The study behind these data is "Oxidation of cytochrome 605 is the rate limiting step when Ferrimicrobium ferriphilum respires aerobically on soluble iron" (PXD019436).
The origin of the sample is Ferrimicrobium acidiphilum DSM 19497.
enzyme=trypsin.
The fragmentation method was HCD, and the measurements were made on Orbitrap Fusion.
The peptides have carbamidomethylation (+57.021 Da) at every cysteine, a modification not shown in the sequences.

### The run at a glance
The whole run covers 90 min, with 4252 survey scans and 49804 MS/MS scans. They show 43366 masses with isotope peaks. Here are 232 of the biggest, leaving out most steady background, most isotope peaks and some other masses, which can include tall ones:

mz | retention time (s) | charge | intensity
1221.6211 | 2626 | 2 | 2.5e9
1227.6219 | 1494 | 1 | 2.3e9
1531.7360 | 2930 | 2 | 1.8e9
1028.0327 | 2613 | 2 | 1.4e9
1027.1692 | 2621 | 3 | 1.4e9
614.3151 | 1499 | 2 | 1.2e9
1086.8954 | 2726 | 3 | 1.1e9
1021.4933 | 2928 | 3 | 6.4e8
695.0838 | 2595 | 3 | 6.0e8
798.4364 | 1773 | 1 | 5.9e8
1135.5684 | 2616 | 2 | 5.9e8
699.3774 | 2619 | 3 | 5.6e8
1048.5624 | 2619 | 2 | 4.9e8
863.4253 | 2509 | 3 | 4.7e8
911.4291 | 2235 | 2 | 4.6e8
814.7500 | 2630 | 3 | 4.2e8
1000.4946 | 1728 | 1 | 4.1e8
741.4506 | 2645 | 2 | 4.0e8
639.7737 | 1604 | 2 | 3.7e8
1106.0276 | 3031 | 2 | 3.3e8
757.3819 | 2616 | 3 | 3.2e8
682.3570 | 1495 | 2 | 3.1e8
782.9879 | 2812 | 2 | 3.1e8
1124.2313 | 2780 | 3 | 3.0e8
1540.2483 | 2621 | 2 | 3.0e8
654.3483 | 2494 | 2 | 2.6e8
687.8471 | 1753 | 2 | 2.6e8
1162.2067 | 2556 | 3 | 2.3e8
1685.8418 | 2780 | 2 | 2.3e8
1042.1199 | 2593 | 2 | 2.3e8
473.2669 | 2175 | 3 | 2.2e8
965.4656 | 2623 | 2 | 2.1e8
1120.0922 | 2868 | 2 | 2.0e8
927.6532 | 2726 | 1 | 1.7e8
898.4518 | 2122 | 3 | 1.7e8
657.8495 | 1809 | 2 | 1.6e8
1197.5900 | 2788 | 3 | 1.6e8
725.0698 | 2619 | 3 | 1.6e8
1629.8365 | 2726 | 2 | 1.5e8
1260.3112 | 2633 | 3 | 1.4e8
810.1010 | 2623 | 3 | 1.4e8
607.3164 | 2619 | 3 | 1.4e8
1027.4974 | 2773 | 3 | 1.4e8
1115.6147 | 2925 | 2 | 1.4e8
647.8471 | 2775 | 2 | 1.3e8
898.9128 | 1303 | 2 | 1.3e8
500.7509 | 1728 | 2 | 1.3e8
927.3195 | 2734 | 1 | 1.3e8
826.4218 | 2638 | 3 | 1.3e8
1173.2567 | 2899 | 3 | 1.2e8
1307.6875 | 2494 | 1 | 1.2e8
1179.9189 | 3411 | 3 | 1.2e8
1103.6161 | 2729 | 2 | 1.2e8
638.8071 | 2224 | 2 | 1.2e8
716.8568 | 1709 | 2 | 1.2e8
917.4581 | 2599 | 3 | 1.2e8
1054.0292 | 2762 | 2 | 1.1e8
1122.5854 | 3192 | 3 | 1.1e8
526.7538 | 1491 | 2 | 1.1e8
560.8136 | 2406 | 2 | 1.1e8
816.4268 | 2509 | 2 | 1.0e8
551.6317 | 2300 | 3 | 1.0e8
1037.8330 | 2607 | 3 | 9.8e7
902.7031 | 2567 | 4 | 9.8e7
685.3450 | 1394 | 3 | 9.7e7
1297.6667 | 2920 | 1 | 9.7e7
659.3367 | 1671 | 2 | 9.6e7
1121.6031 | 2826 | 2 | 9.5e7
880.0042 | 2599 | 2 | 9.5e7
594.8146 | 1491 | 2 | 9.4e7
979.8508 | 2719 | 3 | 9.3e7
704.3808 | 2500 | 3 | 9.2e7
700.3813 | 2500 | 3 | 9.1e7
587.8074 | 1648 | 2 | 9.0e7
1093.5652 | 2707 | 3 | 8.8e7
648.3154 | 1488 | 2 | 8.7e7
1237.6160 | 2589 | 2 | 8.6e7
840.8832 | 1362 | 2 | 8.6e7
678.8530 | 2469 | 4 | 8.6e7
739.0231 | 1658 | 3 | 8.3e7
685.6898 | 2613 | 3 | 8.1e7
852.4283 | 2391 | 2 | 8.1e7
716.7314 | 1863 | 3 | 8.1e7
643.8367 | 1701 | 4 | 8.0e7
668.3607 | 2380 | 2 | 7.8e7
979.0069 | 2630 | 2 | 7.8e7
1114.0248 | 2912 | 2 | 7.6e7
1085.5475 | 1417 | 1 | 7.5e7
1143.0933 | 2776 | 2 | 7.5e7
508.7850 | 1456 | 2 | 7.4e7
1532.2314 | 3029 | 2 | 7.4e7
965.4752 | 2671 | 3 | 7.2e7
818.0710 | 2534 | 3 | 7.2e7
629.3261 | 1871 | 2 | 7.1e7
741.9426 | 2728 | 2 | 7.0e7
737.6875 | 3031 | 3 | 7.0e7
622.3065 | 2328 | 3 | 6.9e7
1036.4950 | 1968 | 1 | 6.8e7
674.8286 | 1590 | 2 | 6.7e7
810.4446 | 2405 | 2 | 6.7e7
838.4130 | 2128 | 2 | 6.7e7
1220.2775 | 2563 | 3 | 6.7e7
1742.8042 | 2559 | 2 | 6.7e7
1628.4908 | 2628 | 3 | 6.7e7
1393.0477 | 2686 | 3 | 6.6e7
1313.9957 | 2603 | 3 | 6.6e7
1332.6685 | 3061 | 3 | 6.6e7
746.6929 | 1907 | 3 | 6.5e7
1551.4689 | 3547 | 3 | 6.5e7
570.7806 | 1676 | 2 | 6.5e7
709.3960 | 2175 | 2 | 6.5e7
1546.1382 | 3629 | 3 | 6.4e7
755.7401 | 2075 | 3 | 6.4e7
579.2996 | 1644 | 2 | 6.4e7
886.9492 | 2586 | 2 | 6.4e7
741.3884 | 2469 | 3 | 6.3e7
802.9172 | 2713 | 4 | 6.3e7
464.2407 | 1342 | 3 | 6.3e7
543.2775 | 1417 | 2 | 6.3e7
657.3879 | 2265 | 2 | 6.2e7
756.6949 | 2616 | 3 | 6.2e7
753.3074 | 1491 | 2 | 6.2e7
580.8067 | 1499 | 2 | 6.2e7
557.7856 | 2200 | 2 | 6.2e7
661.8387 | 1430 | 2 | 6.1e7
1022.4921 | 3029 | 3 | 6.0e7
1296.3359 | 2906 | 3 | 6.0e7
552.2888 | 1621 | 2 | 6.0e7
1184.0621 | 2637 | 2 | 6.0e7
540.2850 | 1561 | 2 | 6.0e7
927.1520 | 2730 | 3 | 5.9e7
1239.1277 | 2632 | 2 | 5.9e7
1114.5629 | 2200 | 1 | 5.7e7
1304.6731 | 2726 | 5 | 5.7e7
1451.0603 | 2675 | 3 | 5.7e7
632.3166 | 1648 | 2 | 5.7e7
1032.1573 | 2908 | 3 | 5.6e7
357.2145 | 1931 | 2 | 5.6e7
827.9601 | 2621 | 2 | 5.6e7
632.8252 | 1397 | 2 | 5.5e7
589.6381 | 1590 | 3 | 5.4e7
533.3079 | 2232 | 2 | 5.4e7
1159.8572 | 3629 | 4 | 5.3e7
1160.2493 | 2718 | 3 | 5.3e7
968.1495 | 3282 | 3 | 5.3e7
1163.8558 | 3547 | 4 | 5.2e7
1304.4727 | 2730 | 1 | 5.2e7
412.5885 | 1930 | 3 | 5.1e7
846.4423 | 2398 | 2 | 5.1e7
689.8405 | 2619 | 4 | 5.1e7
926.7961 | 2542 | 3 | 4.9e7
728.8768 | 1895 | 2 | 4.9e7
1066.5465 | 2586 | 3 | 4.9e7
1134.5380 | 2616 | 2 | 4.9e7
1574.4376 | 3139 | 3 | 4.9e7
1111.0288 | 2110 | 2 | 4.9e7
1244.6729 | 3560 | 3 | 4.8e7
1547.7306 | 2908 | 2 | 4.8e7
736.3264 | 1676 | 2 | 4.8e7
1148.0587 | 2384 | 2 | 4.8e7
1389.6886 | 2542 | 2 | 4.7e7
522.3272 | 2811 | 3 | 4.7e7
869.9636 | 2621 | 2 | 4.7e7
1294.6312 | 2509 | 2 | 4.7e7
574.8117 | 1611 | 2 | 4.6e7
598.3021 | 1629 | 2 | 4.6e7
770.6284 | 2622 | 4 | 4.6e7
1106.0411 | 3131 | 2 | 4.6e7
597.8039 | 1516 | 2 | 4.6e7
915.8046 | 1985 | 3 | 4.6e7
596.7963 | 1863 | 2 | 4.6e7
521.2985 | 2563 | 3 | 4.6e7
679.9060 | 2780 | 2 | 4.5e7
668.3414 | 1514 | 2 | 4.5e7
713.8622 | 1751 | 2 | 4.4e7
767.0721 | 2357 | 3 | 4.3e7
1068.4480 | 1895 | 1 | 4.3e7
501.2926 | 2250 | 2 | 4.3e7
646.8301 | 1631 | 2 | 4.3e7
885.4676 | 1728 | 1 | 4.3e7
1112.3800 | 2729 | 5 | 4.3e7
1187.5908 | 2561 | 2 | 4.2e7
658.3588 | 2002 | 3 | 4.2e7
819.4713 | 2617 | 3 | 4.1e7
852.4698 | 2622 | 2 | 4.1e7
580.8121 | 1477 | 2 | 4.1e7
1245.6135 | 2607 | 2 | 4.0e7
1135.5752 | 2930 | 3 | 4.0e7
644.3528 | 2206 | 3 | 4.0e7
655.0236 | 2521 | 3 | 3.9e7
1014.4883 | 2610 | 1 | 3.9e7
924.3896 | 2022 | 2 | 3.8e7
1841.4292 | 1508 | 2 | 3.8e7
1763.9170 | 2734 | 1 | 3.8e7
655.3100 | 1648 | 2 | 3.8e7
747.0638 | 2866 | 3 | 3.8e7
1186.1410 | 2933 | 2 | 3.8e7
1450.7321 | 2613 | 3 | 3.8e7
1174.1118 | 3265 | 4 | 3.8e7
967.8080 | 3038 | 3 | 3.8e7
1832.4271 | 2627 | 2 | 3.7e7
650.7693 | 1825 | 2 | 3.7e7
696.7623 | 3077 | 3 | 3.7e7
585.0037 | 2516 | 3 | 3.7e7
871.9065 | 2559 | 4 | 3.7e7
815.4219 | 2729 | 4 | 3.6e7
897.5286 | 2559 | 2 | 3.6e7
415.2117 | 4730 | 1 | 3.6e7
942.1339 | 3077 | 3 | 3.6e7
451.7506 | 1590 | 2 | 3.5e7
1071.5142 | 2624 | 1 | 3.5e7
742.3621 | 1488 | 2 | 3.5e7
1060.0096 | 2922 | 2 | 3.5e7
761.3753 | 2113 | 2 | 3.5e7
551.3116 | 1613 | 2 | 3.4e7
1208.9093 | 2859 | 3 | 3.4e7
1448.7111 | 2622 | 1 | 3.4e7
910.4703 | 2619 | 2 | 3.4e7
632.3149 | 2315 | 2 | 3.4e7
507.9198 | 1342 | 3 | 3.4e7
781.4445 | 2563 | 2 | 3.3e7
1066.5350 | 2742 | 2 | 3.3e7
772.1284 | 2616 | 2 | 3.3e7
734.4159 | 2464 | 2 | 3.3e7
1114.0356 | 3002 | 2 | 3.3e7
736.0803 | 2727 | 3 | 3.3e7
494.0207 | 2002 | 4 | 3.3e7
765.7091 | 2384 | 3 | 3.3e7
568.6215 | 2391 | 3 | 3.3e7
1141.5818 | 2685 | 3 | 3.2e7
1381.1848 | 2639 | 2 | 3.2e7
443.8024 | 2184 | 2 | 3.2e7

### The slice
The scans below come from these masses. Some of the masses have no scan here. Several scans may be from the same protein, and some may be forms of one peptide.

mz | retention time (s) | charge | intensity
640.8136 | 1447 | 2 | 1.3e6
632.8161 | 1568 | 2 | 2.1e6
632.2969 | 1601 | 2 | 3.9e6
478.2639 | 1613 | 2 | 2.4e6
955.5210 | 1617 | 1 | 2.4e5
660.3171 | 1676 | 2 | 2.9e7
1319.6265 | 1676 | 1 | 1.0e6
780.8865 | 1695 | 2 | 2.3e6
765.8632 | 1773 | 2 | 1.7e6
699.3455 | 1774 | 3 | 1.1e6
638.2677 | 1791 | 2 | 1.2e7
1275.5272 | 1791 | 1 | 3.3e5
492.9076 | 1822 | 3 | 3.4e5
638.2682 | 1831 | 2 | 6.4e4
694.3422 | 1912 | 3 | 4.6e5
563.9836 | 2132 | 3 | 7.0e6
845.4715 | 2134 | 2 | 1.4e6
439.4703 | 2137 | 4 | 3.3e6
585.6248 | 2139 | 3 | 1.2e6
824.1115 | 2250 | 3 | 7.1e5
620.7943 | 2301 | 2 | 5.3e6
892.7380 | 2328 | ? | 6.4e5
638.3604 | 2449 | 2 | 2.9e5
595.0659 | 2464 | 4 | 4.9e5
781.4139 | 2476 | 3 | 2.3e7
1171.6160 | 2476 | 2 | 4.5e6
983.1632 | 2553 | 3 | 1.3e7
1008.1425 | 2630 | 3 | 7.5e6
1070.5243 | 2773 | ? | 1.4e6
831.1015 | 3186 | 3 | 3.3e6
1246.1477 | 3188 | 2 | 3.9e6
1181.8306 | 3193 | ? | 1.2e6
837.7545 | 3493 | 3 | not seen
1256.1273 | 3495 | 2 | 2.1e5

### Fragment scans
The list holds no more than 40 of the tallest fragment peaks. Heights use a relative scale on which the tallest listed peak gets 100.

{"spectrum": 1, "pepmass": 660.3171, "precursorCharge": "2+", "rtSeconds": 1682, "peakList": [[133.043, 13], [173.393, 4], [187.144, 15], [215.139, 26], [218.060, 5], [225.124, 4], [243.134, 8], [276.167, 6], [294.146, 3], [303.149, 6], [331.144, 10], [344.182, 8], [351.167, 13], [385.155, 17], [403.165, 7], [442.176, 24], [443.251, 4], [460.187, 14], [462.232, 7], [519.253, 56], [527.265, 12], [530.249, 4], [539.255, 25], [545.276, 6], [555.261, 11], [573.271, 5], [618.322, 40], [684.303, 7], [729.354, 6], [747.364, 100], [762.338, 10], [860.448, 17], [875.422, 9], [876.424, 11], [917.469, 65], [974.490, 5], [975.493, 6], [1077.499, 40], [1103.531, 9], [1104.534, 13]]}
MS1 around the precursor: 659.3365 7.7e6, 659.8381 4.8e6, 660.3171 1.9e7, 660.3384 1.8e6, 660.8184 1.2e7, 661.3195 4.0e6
Putative peptide: ELCGIEVGGETR
Match probability: 99%
Matched peaks: 747.364 = y7, 917.469 = y9, 519.253 = y5, 1077.499 = y10, 618.322 = y6, 215.139 = a2, 539.255 = y10++, 442.176 = b4-H2O, 385.155 = b3-H2O, 860.448 = y8, 460.187 = b4, 133.043 = imm C(cam), 555.261 = b5-H2O, 331.144 = internal LCG, 243.134 = b2, 403.165 = b3, 462.232 = y4, 684.303 = b6-H2O, 276.167 = y2, 545.276 = a5, 729.354 = y7-H2O, 218.060 = internal CG, 573.271 = b5, 530.249 = y10-H2O++, 225.124 = b2-H2O
Probably mixed in: TIEVLNTDAEGR/2 at m/z 659.34, with 344.182 = b3, 443.251 = b4, 762.338 = y7, 875.422 = y8, 974.490 = y9, 1103.531 = y10

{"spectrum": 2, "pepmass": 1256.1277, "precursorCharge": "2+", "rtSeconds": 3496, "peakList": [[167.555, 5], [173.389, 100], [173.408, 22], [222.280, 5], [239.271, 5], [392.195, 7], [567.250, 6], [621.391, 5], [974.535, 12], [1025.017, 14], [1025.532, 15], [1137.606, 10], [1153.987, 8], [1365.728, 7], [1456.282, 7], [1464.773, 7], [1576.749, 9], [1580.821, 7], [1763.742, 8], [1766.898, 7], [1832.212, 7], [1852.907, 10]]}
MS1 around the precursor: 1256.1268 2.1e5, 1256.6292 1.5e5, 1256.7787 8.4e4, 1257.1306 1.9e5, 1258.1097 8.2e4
Putative peptide: ELGYPVSWDVDLYGELLAVMGGK
Match probability: 90%
Matched peaks: 1025.017 = y19++, 974.535 = y10, 1137.606 = y11, 1852.907 = y17, 1464.773 = y14, 392.195 = y4

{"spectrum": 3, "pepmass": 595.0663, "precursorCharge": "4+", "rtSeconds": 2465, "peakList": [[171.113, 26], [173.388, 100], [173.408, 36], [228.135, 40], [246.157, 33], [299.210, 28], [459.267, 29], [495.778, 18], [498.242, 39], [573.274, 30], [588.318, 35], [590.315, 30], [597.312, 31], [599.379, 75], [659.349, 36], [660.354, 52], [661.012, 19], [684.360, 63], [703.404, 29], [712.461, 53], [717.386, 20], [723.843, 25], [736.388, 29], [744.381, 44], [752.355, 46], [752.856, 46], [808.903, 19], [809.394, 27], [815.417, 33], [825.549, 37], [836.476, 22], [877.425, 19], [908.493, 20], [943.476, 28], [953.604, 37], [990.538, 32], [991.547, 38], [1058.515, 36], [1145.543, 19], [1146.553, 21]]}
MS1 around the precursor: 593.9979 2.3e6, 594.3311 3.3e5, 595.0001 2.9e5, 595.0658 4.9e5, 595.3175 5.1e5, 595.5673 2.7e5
Putative peptide: GLGVALLHLGPGFSN(deam)GAAFVHDAR
Match probability: 98%
Matched peaks: 684.360 = y20+++, 752.856 = y15++ isotope, 752.355 = y15++, 744.381 = y6, 228.135 = b3, 498.242 = y4, 1058.515 = y10, 246.157 = y2, 815.417 = y7, 597.312 = y5, 573.274 = y11++, 736.388 = y22+++, 943.476 = y9, 171.113 = b2, 723.843 = y14++, 1146.553 = y11 isotope, 717.386 = y21+++, 877.425 = y17++, 1145.543 = y11, 808.903 = y16++

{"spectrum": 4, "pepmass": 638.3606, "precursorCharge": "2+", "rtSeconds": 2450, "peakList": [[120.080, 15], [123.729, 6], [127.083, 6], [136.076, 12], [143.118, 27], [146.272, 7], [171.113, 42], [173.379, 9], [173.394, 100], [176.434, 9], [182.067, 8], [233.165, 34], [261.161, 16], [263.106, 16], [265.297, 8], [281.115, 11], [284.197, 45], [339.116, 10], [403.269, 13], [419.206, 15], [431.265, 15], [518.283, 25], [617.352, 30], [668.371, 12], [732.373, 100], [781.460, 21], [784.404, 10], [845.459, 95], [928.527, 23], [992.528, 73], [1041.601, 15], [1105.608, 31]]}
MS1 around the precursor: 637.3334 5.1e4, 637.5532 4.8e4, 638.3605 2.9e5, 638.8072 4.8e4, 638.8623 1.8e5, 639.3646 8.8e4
Putative peptide: AVLFLDVVRPM(ox)
Match probability: 95%
Matched peaks: 732.373 = y6, 845.459 = y7, 992.528 = y8, 284.197 = b3, 171.113 = b2, 233.165 = internal LF-CO, 1105.608 = y9, 617.352 = y5, 143.118 = a2, 518.283 = y4, 928.527 = y8-CH4SO, 781.460 = y7-CH4SO, 263.106 = y2, 261.161 = internal LF, 431.265 = b4, 419.206 = y3, 120.080 = imm F, 403.269 = a4, 668.371 = y6-CH4SO

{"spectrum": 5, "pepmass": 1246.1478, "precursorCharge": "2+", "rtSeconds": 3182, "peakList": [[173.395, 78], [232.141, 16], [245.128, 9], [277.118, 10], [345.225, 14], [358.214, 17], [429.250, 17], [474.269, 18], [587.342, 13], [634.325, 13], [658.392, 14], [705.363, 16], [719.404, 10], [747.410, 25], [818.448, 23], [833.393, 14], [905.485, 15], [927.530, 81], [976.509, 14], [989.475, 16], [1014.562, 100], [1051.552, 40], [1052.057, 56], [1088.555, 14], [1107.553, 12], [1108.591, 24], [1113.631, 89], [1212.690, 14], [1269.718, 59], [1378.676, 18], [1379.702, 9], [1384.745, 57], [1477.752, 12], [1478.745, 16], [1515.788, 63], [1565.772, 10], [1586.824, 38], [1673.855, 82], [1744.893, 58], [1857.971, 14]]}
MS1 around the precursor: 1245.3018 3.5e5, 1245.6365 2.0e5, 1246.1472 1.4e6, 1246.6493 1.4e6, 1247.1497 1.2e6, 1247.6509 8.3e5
Putative peptide: FELPFLASAMDGVVSPATAIEIGR
Match probability: 99%
Matched peaks: 1014.562 = y10, 1113.631 = y11, 1673.855 = y17, 927.530 = y9, 1515.788 = y15, 1269.718 = y13, 1744.893 = y18, 1384.745 = y14, 1052.057 = y21++ isotope, 1051.552 = y21++, 1586.824 = y16, 747.410 = b6, 818.448 = b7, 474.269 = y4, 1378.676 = b13, 429.250 = internal PFLA, 358.214 = internal LPF, 232.141 = y2, 1478.745 = b14 isotope, 905.485 = b8, 345.225 = y3, 1857.971 = y19, 658.392 = y6, 976.509 = b9, 1212.690 = y12, 634.325 = b5, 1107.553 = b10, 1477.752 = b14, 277.118 = b2, 245.128 = internal PF

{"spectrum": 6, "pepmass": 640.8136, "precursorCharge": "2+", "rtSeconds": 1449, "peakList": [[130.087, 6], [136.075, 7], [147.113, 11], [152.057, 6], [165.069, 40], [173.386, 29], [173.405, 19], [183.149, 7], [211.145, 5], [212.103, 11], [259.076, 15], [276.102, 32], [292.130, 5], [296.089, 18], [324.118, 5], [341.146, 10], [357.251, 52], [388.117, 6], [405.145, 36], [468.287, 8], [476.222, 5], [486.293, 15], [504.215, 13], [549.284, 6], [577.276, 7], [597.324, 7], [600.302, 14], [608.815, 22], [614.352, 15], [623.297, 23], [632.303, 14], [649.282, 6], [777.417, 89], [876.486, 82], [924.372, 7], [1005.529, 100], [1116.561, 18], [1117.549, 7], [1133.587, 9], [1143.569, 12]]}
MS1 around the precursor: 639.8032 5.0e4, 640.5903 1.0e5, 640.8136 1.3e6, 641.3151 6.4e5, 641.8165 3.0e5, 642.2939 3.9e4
Putative peptide: M(ox)QEVYQEPIK
Match probability: 99%
Matched peaks: 1005.529 = y8, 777.417 = y6, 876.486 = y7, 357.251 = y3, 405.145 = b3, 276.102 = b2, 608.815 = precursor-CH4SO++, 1116.561 = y9-NH3, 259.076 = b2-NH3, 614.352 = y5, 486.293 = y4, 632.303 = precursor-NH3++, 504.215 = b4, 212.103 = b2-CH4SO, 147.113 = y1, 341.146 = b3-CH4SO, 1133.587 = y9, 468.287 = y4-H2O, 183.149 = internal PI-CO, 924.372 = b7, 597.324 = y5-NH3, 136.075 = imm Y, 388.117 = b3-NH3, 130.087 = y1-NH3, 476.222 = a4, 292.130 = internal YQ, 211.145 = internal PI

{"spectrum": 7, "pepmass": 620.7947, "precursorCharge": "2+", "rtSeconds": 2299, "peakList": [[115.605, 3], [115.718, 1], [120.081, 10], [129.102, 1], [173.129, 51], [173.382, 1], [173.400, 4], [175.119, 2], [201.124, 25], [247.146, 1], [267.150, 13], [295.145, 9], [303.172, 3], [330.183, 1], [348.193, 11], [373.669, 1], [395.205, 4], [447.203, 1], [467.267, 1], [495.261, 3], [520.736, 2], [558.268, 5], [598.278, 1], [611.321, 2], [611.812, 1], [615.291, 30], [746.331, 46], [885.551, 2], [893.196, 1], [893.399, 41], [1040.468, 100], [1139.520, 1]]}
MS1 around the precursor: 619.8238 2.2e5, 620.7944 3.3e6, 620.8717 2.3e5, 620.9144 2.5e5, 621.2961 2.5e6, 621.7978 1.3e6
Putative peptide: TVFFMGYGYR
Match probability: 99%
Matched peaks: 1040.468 = y8, 173.129 = a2, 746.331 = y6, 893.399 = y7, 615.291 = y5, 201.124 = b2, 267.150 = internal FF-CO, 348.193 = b3, 120.081 = imm F, 295.145 = internal FF, 558.268 = y4, 395.205 = y3, 495.261 = b4, 520.736 = y8++, 175.119 = y1, 467.267 = a4, 330.183 = b3-H2O, 447.203 = y7++, 247.146 = internal VF, 373.669 = y6++

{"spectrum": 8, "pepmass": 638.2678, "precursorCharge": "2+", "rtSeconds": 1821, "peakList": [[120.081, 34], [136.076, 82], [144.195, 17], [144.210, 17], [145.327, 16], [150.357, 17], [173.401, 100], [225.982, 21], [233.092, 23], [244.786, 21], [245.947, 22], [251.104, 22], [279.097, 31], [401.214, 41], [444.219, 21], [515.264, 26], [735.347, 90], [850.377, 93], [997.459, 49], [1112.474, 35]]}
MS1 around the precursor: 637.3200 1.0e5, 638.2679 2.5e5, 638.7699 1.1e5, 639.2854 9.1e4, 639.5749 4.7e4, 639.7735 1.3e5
Putative peptide: YDFDGYNPQ(deam)R
Match probability: 95%
Matched peaks: 850.377 = y7, 735.347 = y6, 136.076 = imm Y, 997.459 = y8, 401.214 = y3, 1112.474 = y9, 120.081 = imm F, 279.097 = b2, 515.264 = y4, 251.104 = a2

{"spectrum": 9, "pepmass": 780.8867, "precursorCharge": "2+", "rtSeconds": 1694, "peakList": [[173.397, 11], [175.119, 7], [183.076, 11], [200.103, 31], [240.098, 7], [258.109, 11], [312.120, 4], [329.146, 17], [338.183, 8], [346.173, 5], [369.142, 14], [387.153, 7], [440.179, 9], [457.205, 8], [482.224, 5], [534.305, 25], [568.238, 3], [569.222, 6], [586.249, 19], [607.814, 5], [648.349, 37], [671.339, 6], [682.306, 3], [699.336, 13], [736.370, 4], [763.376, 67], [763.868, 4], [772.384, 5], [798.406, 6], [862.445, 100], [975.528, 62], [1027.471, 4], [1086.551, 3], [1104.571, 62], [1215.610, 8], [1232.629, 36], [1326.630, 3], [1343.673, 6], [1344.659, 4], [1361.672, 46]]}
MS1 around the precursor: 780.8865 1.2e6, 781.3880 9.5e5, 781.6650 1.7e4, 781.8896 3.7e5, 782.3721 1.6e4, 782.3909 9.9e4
Putative peptide: AQEQEIVDNPVYR
Match probability: 99%
Matched peaks: 862.445 = y7, 763.376 = y6, 975.528 = y8, 1104.571 = y9, 1361.672 = y11, 648.349 = y5, 1232.629 = y10, 200.103 = b2, 534.305 = y4, 586.249 = b5, 329.146 = b3, 369.142 = internal EQE-H2O, 699.336 = b6, 258.109 = internal QE, 183.076 = b2-NH3, 440.179 = b4-NH3, 457.205 = b4, 338.183 = y2, 1215.610 = y10-NH3, 387.153 = internal EQE, 240.098 = internal QE-H2O, 175.119 = y1, 798.406 = b7, 1343.673 = y11-H2O, 569.222 = b5-NH3, 671.339 = a6, 607.814 = y10-H2O++, 312.120 = b3-NH3, 736.370 = y12-H2O++, 1027.471 = b9, 1086.551 = y9-H2O, 568.238 = b5-H2O, 682.306 = b6-NH3

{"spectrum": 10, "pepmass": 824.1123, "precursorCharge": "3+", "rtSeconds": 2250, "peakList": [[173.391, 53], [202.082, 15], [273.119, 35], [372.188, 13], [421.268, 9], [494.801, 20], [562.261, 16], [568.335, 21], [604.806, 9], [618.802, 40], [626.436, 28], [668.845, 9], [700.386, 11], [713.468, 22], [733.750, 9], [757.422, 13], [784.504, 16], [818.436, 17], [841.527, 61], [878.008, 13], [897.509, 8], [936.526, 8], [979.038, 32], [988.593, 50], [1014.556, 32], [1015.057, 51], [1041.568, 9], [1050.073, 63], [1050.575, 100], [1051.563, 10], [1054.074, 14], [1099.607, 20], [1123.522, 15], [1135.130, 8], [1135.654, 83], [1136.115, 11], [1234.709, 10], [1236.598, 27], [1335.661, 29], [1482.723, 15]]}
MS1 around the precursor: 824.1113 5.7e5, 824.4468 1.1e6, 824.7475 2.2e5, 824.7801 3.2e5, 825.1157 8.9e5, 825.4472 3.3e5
Putative peptide: SNAVAASDHGVNLVFFGASPILRK
Match probability: 99%
Matched peaks: 1050.575 = y20++ isotope, 1135.654 = y10, 1050.073 = y20++, 841.527 = y8, 1015.057 = y19++ isotope, 988.593 = y9, 618.802 = b13++, 273.119 = b3, 979.038 = y18++, 1014.556 = y19++, 1335.661 = b14, 626.436 = y5, 1236.598 = b13, 713.468 = y6, 568.335 = y10++, 1099.607 = y21++, 494.801 = y9++, 818.436 = precursor-NH3+++, 562.261 = b12++, 784.504 = y7, 202.082 = b2, 1123.522 = b12, 1482.723 = b15, 878.008 = y16++, 372.188 = b4, 421.268 = y8++, 1041.568 = y20-NH3++, 1135.130 = y22++

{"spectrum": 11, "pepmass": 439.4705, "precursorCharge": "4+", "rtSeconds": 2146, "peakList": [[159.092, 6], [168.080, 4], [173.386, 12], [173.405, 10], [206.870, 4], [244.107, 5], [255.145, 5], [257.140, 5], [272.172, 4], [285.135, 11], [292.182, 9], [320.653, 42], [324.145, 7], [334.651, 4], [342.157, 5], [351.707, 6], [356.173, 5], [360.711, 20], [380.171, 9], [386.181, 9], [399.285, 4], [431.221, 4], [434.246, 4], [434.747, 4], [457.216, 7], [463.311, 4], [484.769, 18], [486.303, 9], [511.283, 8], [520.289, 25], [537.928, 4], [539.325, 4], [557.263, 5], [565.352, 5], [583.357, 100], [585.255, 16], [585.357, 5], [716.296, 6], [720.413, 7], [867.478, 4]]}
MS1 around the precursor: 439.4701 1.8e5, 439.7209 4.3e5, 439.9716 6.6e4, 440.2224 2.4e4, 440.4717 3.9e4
Putative peptide: GFHWGMATFHPTLPR
Match probability: 99%
Matched peaks: 583.357 = y5, 520.289 = y9++, 360.711 = y6++, 484.769 = y8++, 585.255 = b5, 285.135 = internal FH, 386.181 = internal TFH, 486.303 = y4, 292.182 = y5++, 511.283 = y9-H2O++, 324.145 = b3-H2O, 457.216 = internal ATFH, 720.413 = y6, 159.092 = imm W, 351.707 = y6-H2O++, 716.296 = b6, 244.107 = internal WG, 342.157 = b3, 557.263 = a5, 255.145 = y2-NH3, 257.140 = internal FH-CO, 565.352 = y5-H2O, 272.172 = y2, 434.747 = y7++ isotope, 867.478 = y7, 434.246 = y7++

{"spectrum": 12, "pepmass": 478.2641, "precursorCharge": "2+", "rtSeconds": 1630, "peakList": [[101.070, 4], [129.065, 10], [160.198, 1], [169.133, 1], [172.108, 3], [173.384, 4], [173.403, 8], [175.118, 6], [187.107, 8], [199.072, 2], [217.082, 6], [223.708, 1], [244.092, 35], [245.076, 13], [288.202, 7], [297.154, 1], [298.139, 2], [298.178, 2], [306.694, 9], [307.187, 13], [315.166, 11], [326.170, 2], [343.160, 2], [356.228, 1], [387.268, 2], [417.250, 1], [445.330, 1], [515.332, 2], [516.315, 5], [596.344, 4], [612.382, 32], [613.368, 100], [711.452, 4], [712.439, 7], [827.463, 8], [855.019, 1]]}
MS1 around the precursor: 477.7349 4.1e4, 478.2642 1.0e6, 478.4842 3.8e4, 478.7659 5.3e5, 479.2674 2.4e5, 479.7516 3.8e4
Putative peptide: GADVPVELR
Match probability: 99%
Matched peaks: 613.368 = y5, 244.092 = b3, 307.187 = y5++, 315.166 = a4, 129.065 = b2, 827.463 = y7, 288.202 = y2, 712.439 = y6, 175.118 = y1, 516.315 = y4, 101.070 = a2, 596.344 = y5-NH3, 343.160 = b4, 326.170 = internal PVE, 298.178 = y5-H2O++, 417.250 = y3

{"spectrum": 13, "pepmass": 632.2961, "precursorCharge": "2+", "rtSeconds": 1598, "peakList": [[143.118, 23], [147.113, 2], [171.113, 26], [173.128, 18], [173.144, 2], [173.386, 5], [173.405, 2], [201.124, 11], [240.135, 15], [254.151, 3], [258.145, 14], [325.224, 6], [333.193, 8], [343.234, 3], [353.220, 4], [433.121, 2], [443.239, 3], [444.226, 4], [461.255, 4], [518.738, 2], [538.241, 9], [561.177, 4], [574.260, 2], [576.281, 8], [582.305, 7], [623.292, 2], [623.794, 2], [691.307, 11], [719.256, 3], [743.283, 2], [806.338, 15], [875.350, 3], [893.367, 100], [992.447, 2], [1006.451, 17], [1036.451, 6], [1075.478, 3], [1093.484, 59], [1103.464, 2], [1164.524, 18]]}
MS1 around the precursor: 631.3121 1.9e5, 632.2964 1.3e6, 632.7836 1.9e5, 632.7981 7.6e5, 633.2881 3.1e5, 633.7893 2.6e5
Putative peptide: VASISDDDQWK
Match probability: 99%
Matched peaks: 893.367 = y7, 1093.484 = y9, 171.113 = b2, 143.118 = a2, 173.128 = internal SI-CO, 1164.524 = y10, 1006.451 = y8, 240.135 = b3-H2O, 806.338 = y6, 258.145 = b3, 201.124 = internal SI, 691.307 = y5, 538.241 = y9-H2O++, 333.193 = y2, 576.281 = y4, 353.220 = b4-H2O, 444.226 = y3-NH3, 461.255 = y3, 875.350 = y7-H2O, 1075.478 = y9-H2O, 443.239 = y3-H2O, 623.794 = precursor-H2O++ isotope, 147.113 = y1, 623.292 = precursor-H2O++, 433.121 = internal SDDD

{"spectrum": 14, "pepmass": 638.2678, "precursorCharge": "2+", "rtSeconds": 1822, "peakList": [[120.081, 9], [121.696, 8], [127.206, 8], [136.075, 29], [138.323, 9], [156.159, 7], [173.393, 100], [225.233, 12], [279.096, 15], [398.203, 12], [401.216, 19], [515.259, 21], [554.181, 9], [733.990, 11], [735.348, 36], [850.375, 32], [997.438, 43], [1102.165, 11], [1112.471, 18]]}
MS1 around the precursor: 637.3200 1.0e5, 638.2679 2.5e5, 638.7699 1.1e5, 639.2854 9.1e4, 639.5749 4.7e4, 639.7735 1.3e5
Same precursor as scan 8 and at about the same time. Recurring here: scan 8's b2, y3, y4, y6, y7, y8 and y9.
Putative peptide: YDFDGYNPQ(deam)R
Match probability: 95%
Matched peaks: 997.438 = y8, 735.348 = y6, 850.375 = y7, 136.075 = imm Y, 515.259 = y4, 401.216 = y3, 1112.471 = y9, 279.096 = b2, 120.081 = imm F

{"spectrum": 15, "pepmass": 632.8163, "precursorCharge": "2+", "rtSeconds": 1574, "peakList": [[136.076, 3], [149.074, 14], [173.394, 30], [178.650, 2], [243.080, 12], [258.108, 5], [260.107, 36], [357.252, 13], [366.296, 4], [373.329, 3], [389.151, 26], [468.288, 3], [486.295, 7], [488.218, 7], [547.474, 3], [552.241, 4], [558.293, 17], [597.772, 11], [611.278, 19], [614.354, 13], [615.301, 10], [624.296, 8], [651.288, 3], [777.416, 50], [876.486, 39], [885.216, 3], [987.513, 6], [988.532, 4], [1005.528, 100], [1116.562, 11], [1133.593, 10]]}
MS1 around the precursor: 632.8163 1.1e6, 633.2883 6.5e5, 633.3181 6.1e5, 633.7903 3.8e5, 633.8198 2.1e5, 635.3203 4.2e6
Compared with scan 6, the neutral mass is about 15.99 Da lighter. Recurring here: that scan's y3, y4, y5, y6, y7, y8 and y9. Shifted by that mass: scan 6's b2 to 260.107, b3 to 389.151, b4 to 488.218.
Putative peptide: MQEVYQEPIK
Match probability: 99%
Matched peaks: 1005.528 = y8, 777.416 = y6, 876.486 = y7, 260.107 = b2, 389.151 = b3, 558.293 = y9-H2O++, 357.252 = y3, 614.354 = y5, 243.080 = b2-NH3, 1116.562 = y9-NH3, 1133.593 = y9, 488.218 = b4, 486.295 = y4, 987.513 = y8-H2O, 258.108 = internal QE, 468.288 = y4-H2O, 651.288 = b5, 136.076 = imm Y

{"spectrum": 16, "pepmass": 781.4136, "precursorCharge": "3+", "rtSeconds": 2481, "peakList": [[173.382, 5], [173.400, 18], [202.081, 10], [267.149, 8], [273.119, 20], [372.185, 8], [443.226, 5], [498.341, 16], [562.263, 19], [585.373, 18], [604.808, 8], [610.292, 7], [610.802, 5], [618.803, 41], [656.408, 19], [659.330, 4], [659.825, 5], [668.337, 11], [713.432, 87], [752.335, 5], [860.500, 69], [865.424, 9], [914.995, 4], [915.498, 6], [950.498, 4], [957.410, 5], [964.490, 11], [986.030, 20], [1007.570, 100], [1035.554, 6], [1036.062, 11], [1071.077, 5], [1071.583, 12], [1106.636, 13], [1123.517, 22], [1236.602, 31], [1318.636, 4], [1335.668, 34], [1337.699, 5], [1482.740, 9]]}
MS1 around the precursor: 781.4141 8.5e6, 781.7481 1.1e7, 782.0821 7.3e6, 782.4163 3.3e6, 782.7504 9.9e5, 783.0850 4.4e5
Relative to scan 10, the neutral mass is about 128.10 Da lighter. The peaks in common include scan 10's b3, b4, b12, b12++, b13, b13++, b14 and b15. Shifted by that mass: scan 10's y5 to 498.341 (y4 here), y6 to 585.373 (y5 here), y7 to 656.408 (y6 here), y8 to 713.432 (y7 here), y9 to 860.500 (y8 here).
Putative peptide: SNAVAASDHGVNLVFFGASPILR
Match probability: 99%
Matched peaks: 1007.570 = y9, 713.432 = y7, 860.500 = y8, 618.803 = b13++, 1335.668 = b14, 1236.602 = b13, 1123.517 = b12, 273.119 = b3, 986.030 = y19++, 562.263 = b12++, 656.408 = y6, 585.373 = y5, 498.341 = y4, 1106.636 = y10, 1071.583 = y21++ isotope, 668.337 = b14++, 1036.062 = y20++ isotope, 202.081 = b2, 1482.740 = b15, 372.185 = b4, 610.292 = b13-NH3++, 1035.554 = y20++, 915.498 = y17++ isotope, 659.825 = b14-NH3++, 1071.077 = y21++, 443.226 = b5, 914.995 = y17++, 950.498 = y18++, 1318.636 = b14-NH3, 659.330 = b14-H2O++

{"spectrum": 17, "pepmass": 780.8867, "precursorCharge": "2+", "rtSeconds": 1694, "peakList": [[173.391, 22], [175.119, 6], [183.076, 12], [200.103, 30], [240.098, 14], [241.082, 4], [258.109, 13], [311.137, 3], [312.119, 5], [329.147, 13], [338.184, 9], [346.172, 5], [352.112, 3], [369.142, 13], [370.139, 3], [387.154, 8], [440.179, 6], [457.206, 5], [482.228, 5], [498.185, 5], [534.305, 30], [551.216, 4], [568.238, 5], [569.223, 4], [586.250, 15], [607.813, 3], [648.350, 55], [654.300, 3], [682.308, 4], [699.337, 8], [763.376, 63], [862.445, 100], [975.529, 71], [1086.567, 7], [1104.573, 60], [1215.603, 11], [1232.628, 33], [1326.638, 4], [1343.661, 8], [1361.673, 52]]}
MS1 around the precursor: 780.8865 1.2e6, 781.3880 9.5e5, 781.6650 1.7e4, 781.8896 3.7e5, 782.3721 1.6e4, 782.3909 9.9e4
Same precursor as scan 9 and at about the same time. Shared peaks include that scan's y4, y5, y6, y7, y8, y9, y10 and y11.
Putative peptide: AQEQEIVDNPVYR
Match probability: 99%
Matched peaks: 862.445 = y7, 975.529 = y8, 763.376 = y6, 1104.573 = y9, 648.350 = y5, 1361.673 = y11, 1232.628 = y10, 200.103 = b2, 534.305 = y4, 586.250 = b5, 240.098 = internal QE-H2O, 329.147 = b3, 369.142 = internal EQE-H2O, 258.109 = internal QE, 183.076 = b2-NH3, 1215.603 = y10-NH3, 338.184 = y2, 1343.661 = y11-H2O, 699.337 = b6, 387.154 = internal EQE, 1086.567 = y9-H2O, 175.119 = y1, 440.179 = b4-NH3, 568.238 = b5-H2O, 312.119 = b3-NH3, 457.206 = b4, 682.308 = b6-NH3, 569.223 = b5-NH3, 607.813 = y10-H2O++, 311.137 = b3-H2O

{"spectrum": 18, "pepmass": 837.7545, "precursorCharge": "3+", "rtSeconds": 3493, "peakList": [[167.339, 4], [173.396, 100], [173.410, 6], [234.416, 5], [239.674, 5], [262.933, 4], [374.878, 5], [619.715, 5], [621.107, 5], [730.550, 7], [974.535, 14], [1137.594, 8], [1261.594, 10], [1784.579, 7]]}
Putative peptide: ELGYPVSWDVDLYGELLAVMGGK
Match probability: 60%
Matched peaks: 974.535 = y10, 1261.594 = b11, 1137.594 = y11

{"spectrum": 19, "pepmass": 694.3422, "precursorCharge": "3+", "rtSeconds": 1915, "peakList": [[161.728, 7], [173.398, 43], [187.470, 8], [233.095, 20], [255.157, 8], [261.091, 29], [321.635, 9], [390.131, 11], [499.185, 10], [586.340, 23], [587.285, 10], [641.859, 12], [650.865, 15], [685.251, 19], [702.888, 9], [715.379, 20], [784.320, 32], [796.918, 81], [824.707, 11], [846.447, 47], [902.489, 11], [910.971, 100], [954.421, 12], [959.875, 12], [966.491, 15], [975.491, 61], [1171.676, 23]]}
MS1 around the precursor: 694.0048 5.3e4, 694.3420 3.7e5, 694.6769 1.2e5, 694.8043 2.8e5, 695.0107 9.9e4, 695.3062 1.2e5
Putative peptide: MQ(deam)EVYQ(deam)EPIKESLVTER
Match probability: 90%
Matched peaks: 910.971 = y15++, 796.918 = y13++, 975.491 = y16++, 846.447 = y14++, 261.091 = b2, 1171.676 = y10, 586.340 = y10++, 715.379 = y12++, 233.095 = a2, 966.491 = y16-H2O++, 650.865 = y11++, 641.859 = y11-H2O++, 390.131 = b3

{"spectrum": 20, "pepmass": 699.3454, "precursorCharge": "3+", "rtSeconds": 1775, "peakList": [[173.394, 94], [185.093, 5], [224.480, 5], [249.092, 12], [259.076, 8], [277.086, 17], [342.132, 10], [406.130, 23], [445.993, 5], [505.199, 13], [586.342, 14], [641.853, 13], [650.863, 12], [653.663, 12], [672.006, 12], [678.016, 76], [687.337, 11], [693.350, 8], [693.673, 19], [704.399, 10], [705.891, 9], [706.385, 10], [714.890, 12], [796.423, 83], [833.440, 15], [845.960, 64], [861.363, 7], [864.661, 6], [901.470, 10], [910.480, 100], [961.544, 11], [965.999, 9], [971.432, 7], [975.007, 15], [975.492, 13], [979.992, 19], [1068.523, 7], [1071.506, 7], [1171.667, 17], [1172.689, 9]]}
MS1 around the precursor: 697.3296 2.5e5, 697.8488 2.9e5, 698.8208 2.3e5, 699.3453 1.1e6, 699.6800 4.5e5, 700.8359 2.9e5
Against scan 19, this peptide measures about 15.01 Da heavier. Shared peaks include that scan's y10, y10++ and y11++.
Putative peptide: M(ox)Q(deam)EVYQEPIKESLVTER
Match probability: 99%
Matched peaks: 910.480 = y15++, 796.423 = y13++, 678.016 = precursor-CH4SO+++, 845.960 = y14++, 406.130 = b3, 693.673 = precursor-NH3+++, 277.086 = b2, 1171.667 = y10, 975.007 = y16++, 833.440 = y7, 586.342 = y10++, 641.853 = y11-H2O++, 505.199 = b4, 714.890 = y12++, 249.092 = a2, 650.863 = y11++, 961.544 = y8, 704.399 = y6, 342.132 = b3-CH4SO, 901.470 = y15-H2O++, 706.385 = y12-NH3++, 705.891 = y12-H2O++, 965.999 = y16-H2O++, 693.350 = precursor-H2O+++, 259.076 = b2-H2O, 1071.506 = b9-CH4SO, 861.363 = b7-CH4SO

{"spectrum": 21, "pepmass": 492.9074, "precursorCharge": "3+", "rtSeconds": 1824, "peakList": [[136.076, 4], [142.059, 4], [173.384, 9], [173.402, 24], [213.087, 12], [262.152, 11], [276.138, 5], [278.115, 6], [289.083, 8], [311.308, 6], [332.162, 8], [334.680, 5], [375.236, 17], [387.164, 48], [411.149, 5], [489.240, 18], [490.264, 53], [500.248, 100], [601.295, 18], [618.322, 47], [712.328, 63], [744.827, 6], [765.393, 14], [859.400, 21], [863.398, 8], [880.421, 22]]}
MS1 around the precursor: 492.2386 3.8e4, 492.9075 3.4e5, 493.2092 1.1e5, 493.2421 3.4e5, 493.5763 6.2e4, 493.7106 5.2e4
Putative peptide: RDDLPN(deam)FQDISR
Match probability: 99%
Matched peaks: 500.248 = b4, 712.328 = b6, 490.264 = y4, 387.164 = b3, 618.322 = y5, 880.421 = y7, 859.400 = b7, 489.240 = y8++, 601.295 = y5-NH3, 375.236 = y3, 765.393 = y6, 213.087 = internal PN(deam), 262.152 = y2, 863.398 = y7-NH3

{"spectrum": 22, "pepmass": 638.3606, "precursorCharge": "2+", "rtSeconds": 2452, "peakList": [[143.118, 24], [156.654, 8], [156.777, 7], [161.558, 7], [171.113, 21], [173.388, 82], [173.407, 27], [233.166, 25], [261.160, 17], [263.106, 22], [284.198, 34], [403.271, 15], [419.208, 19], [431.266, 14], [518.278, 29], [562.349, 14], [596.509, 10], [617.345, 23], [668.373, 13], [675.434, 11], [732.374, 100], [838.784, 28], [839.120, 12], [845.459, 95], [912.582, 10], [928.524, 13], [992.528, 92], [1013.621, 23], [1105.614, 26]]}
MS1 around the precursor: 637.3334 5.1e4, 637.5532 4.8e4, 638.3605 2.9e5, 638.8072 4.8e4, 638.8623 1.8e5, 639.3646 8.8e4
The same precursor as scan 4 and at about the same time. Shared peaks include that scan's y2, y3, y4, y5, y6, y7, y8 and y9.
Putative peptide: AVLFLDVVRPM(ox)
Match probability: 98%
Matched peaks: 732.374 = y6, 845.459 = y7, 992.528 = y8, 284.198 = b3, 518.278 = y4, 1105.614 = y9, 233.166 = internal LF-CO, 143.118 = a2, 1013.621 = b9, 617.345 = y5, 263.106 = y2, 171.113 = b2, 419.208 = y3, 261.160 = internal LF, 403.271 = a4, 431.266 = b4, 668.373 = y6-CH4SO, 928.524 = y8-CH4SO

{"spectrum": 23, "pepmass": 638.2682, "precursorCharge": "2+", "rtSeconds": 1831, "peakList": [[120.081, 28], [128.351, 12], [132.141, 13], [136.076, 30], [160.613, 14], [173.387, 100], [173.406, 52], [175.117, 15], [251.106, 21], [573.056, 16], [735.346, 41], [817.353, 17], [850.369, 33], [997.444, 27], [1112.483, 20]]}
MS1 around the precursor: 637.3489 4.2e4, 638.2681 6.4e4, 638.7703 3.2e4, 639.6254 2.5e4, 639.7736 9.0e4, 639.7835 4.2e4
Same precursor as scan 8 and at about the same time. Recurring here: scan 8's y6, y7, y8 and y9.
Putative peptide: YDFDGYNPQ(deam)R
Match probability: 75%
Competing matches: YDFDGYN(deam)PQR (20%)
Matched peaks, taking the likeliest candidate: 735.346 = y6, 850.369 = y7, 136.076 = imm Y, 120.081 = imm F, 997.444 = y8, 251.106 = a2, 1112.483 = y9, 175.117 = y1

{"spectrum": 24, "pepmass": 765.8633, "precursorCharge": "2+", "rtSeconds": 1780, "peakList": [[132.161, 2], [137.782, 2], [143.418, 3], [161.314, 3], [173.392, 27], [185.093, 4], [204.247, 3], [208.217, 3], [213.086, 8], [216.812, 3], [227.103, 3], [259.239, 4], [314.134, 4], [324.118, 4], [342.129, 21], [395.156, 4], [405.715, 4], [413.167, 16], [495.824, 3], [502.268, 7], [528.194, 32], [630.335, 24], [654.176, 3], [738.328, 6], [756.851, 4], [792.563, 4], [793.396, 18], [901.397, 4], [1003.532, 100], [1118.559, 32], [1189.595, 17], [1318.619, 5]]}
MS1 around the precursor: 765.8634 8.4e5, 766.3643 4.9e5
Putative peptide: DPQ(deam)ADPLYGVNNAR
Match probability: 90%
Matched peaks: 1003.532 = y9, 528.194 = b5, 1118.559 = y10, 630.335 = y6, 342.129 = b3, 793.396 = y7, 1189.595 = y11, 413.167 = b4, 213.086 = b2, 502.268 = y9++, 738.328 = b7, 901.397 = b8, 185.093 = a2, 314.134 = a3, 395.156 = b4-H2O, 324.118 = b3-H2O, 756.851 = precursor-H2O++, 227.103 = internal PQ(deam)

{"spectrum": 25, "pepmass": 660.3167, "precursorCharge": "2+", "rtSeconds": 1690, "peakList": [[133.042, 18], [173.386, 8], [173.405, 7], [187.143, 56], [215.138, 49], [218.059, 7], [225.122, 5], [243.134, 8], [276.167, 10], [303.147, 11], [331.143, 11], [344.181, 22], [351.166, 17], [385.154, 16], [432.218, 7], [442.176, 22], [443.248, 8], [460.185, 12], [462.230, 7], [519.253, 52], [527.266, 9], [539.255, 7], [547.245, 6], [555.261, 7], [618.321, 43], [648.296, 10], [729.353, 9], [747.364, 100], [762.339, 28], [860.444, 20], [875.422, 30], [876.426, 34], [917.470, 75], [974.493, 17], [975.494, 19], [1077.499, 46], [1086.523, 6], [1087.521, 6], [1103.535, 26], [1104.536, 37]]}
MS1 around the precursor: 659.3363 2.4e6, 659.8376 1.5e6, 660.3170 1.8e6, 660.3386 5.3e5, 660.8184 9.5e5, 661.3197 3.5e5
Same precursor as scan 1 and at about the same time. The peaks in common include that scan's y4, y5, y6, y7, y8, y9, y10 and y10++.
Putative peptide: ELCGIEVGGETR
Match probability: 99%
Matched peaks: 747.364 = y7, 917.470 = y9, 519.253 = y5, 215.138 = a2, 1077.499 = y10, 618.321 = y6, 442.176 = b4-H2O, 860.444 = y8, 133.042 = imm C(cam), 385.154 = b3-H2O, 460.185 = b4, 331.143 = internal LCG, 276.167 = y2, 729.353 = y7-H2O, 243.134 = b2, 218.059 = internal CG, 555.261 = b5-H2O, 539.255 = y10++, 462.230 = y4, 225.122 = b2-H2O
Probably mixed in: TIEVLNTDAEGR/2 at m/z 659.34, with 344.181 = b3, 432.218 = y4, 443.248 = b4, 547.245 = y5, 648.296 = y6, 762.339 = y7, 875.422 = y8, 974.493 = y9, 1103.535 = y10

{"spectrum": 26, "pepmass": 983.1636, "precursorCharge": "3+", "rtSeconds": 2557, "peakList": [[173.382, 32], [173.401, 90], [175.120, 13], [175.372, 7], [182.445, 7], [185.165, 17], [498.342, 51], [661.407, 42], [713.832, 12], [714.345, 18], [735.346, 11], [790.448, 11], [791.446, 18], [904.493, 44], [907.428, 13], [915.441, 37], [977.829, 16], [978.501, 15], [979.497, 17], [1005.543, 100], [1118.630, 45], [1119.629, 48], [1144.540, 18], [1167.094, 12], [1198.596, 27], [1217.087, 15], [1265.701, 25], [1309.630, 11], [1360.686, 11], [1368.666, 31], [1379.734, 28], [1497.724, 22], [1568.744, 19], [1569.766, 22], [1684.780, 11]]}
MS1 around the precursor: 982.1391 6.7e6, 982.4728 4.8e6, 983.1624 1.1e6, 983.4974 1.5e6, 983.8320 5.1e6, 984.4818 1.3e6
Putative peptide: VLSFDRPYGYGNGAANFLTNEYPLIR
Match probability: 99%
Matched peaks: 1005.543 = y8, 498.342 = y4, 1119.629 = y9 isotope, 1118.630 = y9, 904.493 = y7, 661.407 = y5, 915.441 = b17++, 1379.734 = y11, 1198.596 = b10, 1265.701 = y10, 1497.724 = b14, 1568.744 = b15, 979.497 = b8 isotope, 185.165 = a2, 978.501 = b8, 175.120 = y1, 713.832 = b13++, 790.448 = y6

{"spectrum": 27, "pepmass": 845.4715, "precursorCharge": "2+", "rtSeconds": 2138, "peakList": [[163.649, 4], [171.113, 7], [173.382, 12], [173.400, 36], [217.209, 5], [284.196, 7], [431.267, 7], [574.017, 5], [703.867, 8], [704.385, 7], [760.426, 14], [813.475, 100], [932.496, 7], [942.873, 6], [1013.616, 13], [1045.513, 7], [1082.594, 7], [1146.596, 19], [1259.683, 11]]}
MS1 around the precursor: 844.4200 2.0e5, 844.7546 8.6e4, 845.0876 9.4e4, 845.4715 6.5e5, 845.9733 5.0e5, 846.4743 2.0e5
Against scan 4, the neutral mass is about 414.22 Da heavier. Shared peaks include scan 4's b2, b3 and b4. Moved by the same mass: that scan's y4 to 932.496 (y9 here), y6 to 1146.596 (y11 here), y7 to 1259.683 (y12 here).
Putative peptide: AVLFLDVVRPM(ox)SGAAK
Match probability: 90%
Matched peaks: 813.475 = precursor-CH4SO++, 1146.596 = y11, 760.426 = y14++, 1013.616 = b9, 1259.683 = y12, 703.867 = y13++, 284.196 = b3, 932.496 = y9, 431.267 = b4, 171.113 = b2, 1082.594 = y11-CH4SO

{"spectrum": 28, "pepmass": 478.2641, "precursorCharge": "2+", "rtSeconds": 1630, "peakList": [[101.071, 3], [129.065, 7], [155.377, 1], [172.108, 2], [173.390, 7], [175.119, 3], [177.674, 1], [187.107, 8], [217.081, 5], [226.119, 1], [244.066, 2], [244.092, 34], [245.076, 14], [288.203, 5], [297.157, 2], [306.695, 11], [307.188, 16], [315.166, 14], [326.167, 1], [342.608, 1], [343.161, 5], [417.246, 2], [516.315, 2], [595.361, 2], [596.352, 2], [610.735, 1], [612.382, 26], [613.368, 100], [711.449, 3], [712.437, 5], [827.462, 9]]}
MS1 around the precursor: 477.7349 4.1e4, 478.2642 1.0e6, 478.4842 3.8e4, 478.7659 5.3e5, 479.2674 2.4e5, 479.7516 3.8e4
Same precursor as scan 12 and at about the same time. Recurring here: scan 12's y1, y2, y3, y4, y5, y5++, y6 and y7.
Putative peptide: GADVPVELR
Match probability: 99%
Matched peaks: 613.368 = y5, 244.092 = b3, 307.188 = y5++, 315.166 = a4, 827.462 = y7, 129.065 = b2, 288.203 = y2, 712.437 = y6, 343.161 = b4, 175.119 = y1, 101.071 = a2, 516.315 = y4, 595.361 = y5-H2O, 417.246 = y3

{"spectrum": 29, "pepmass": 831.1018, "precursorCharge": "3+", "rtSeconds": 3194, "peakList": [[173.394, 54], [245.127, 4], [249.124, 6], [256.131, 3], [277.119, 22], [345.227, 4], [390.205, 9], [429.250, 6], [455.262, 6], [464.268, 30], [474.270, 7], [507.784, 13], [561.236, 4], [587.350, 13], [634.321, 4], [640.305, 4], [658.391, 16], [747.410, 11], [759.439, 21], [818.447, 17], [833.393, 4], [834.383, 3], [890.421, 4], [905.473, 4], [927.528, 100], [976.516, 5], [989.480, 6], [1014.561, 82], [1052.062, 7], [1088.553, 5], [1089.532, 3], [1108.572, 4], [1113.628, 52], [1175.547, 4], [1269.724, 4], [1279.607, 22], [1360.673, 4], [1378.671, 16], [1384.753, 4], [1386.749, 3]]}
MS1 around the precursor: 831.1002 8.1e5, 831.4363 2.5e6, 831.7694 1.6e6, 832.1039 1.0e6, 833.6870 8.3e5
The same neutral mass as scan 5, at another charge and at about the same time. Recurring here: scan 5's y3, y4, y6, y9, y10, y11, y13 and y14.
Putative peptide: FELPFLASAMDGVVSPATAIEIGR
Match probability: 99%
Matched peaks: 927.528 = y9, 1014.561 = y10, 1113.628 = y11, 464.268 = y9++, 1279.607 = b12, 277.119 = b2, 759.439 = y7, 818.447 = b7, 658.391 = y6, 1378.671 = b13, 587.350 = y5, 507.784 = y10++, 747.410 = b6, 390.205 = b3, 474.270 = y4, 455.262 = y9-H2O++, 249.124 = a2, 429.250 = internal PFLA, 976.516 = b9, 634.321 = b5, 1269.724 = y13, 905.473 = b8, 1360.673 = b13-H2O, 345.227 = y3, 1384.753 = y14, 245.127 = internal PF, 256.131 = internal SPA

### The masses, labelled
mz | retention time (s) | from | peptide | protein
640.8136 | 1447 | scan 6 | M(ox)QEVYQEPIK | Putative oxidoreductase (A0A0D8FWX2)
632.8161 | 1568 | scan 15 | MQEVYQEPIK | Putative oxidoreductase (A0A0D8FWX2)
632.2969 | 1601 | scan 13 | VASISDDDQWK | Aspartyl/asparaginyl beta-hydroxylase (A0A0D8FS92)
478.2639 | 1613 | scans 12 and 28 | GADVPVELR | mdh
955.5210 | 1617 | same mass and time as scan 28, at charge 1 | GADVPVELR | mdh
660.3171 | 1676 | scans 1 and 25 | ELCGIEVGGETR | Aspartyl/asparaginyl beta-hydroxylase (A0A0D8FS92)
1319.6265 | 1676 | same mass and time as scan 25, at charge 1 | ELCGIEVGGETR | Aspartyl/asparaginyl beta-hydroxylase (A0A0D8FS92)
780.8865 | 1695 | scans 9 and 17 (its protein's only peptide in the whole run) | AQEQEIVDNPVYR | arsA2 (rests on one peptide)
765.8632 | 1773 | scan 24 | DPQ(deam)ADPLYGVNNAR | N,N-dimethylformamidase beta subunit-like C-terminal domain-containing protein (A0A0D8FRJ6)
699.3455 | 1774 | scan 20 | M(ox)Q(deam)EVYQEPIKESLVTER | Putative oxidoreductase (A0A0D8FWX2)
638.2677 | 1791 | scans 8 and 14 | YDFDGYNPQ(deam)R | N,N-dimethylformamidase beta subunit-like C-terminal domain-containing protein (A0A0D8FRJ6)
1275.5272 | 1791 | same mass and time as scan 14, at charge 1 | YDFDGYNPQ(deam)R | N,N-dimethylformamidase beta subunit-like C-terminal domain-containing protein (A0A0D8FRJ6)
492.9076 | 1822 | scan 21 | RDDLPN(deam)FQDISR | Aspartyl/asparaginyl beta-hydroxylase (A0A0D8FS92)
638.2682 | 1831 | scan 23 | YDFDGYNPQ(deam)R (site uncertain) | N,N-dimethylformamidase beta subunit-like C-terminal domain-containing protein (A0A0D8FRJ6)
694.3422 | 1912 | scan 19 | MQ(deam)EVYQ(deam)EPIKESLVTER | Putative oxidoreductase (A0A0D8FWX2)
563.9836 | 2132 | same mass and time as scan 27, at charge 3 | AVLFLDVVRPM(ox)SGAAK | Aspartyl/asparaginyl beta-hydroxylase (A0A0D8FS92)
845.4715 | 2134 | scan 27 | AVLFLDVVRPM(ox)SGAAK | Aspartyl/asparaginyl beta-hydroxylase (A0A0D8FS92)
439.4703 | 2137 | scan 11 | GFHWGMATFHPTLPR | Putative oxidoreductase (A0A0D8FWX2)
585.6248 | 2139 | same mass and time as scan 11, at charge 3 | GFHWGMATFHPTLPR | Putative oxidoreductase (A0A0D8FWX2)
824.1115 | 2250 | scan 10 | SNAVAASDHGVNLVFFGASPILRK | N,N-dimethylformamidase beta subunit-like C-terminal domain-containing protein (A0A0D8FRJ6)
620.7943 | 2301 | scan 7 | TVFFMGYGYR | Aspartyl/asparaginyl beta-hydroxylase (A0A0D8FS92)
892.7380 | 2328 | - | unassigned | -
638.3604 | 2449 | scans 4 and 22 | AVLFLDVVRPM(ox) | Aspartyl/asparaginyl beta-hydroxylase (A0A0D8FS92)
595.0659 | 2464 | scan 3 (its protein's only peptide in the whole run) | GLGVALLHLGPGFSN(deam)GAAFVHDAR | ilvX2 (rests on one peptide)
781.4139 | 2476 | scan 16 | SNAVAASDHGVNLVFFGASPILR | N,N-dimethylformamidase beta subunit-like C-terminal domain-containing protein (A0A0D8FRJ6)
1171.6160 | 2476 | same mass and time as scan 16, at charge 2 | SNAVAASDHGVNLVFFGASPILR | N,N-dimethylformamidase beta subunit-like C-terminal domain-containing protein (A0A0D8FRJ6)
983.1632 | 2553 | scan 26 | VLSFDRPYGYGNGAANFLTNEYPLIR | N,N-dimethylformamidase beta subunit-like C-terminal domain-containing protein (A0A0D8FRJ6)
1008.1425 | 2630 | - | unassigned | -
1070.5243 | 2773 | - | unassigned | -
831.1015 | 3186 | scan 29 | FELPFLASAMDGVVSPATAIEIGR | Putative oxidoreductase (A0A0D8FWX2)
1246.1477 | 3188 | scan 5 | FELPFLASAMDGVVSPATAIEIGR | Putative oxidoreductase (A0A0D8FWX2)
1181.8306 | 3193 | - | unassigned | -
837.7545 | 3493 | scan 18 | ELGYPVSWDVDLYGELLAVMGGK (uncertain) | Phosphorylated carbohydrates phosphatase (A0A0D8FU21), if the peptide is right
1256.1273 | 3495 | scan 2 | ELGYPVSWDVDLYGELLAVMGGK | Phosphorylated carbohydrates phosphatase (A0A0D8FU21)

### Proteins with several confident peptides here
- Scans 1, 4, 7, 13, 21, 22, 25 and 27: 6 peptides of Aspartyl/asparaginyl beta-hydroxylase (FEAC_21390, A0A0D8FS92). These scans cover residues 90-101, 103-123, 182-193 and 220-235 of its 271 residues.
- Scans 5, 6, 11, 15, 19, 20 and 29: 4 peptides of Putative oxidoreductase (FEAC_05060, A0A0D8FWX2). These scans cover residues 46-69, 107-123 and 297-311 of its 387 residues.
- Scans 8, 10, 14, 16, 23, 24 and 26: 5 peptides of N,N-dimethylformamidase beta subunit-like C-terminal domain-containing protein (FEAC_25180, A0A0D8FRJ6). These scans cover residues 250-275, 320-343, 362-375 and 436-445 of its 542 residues.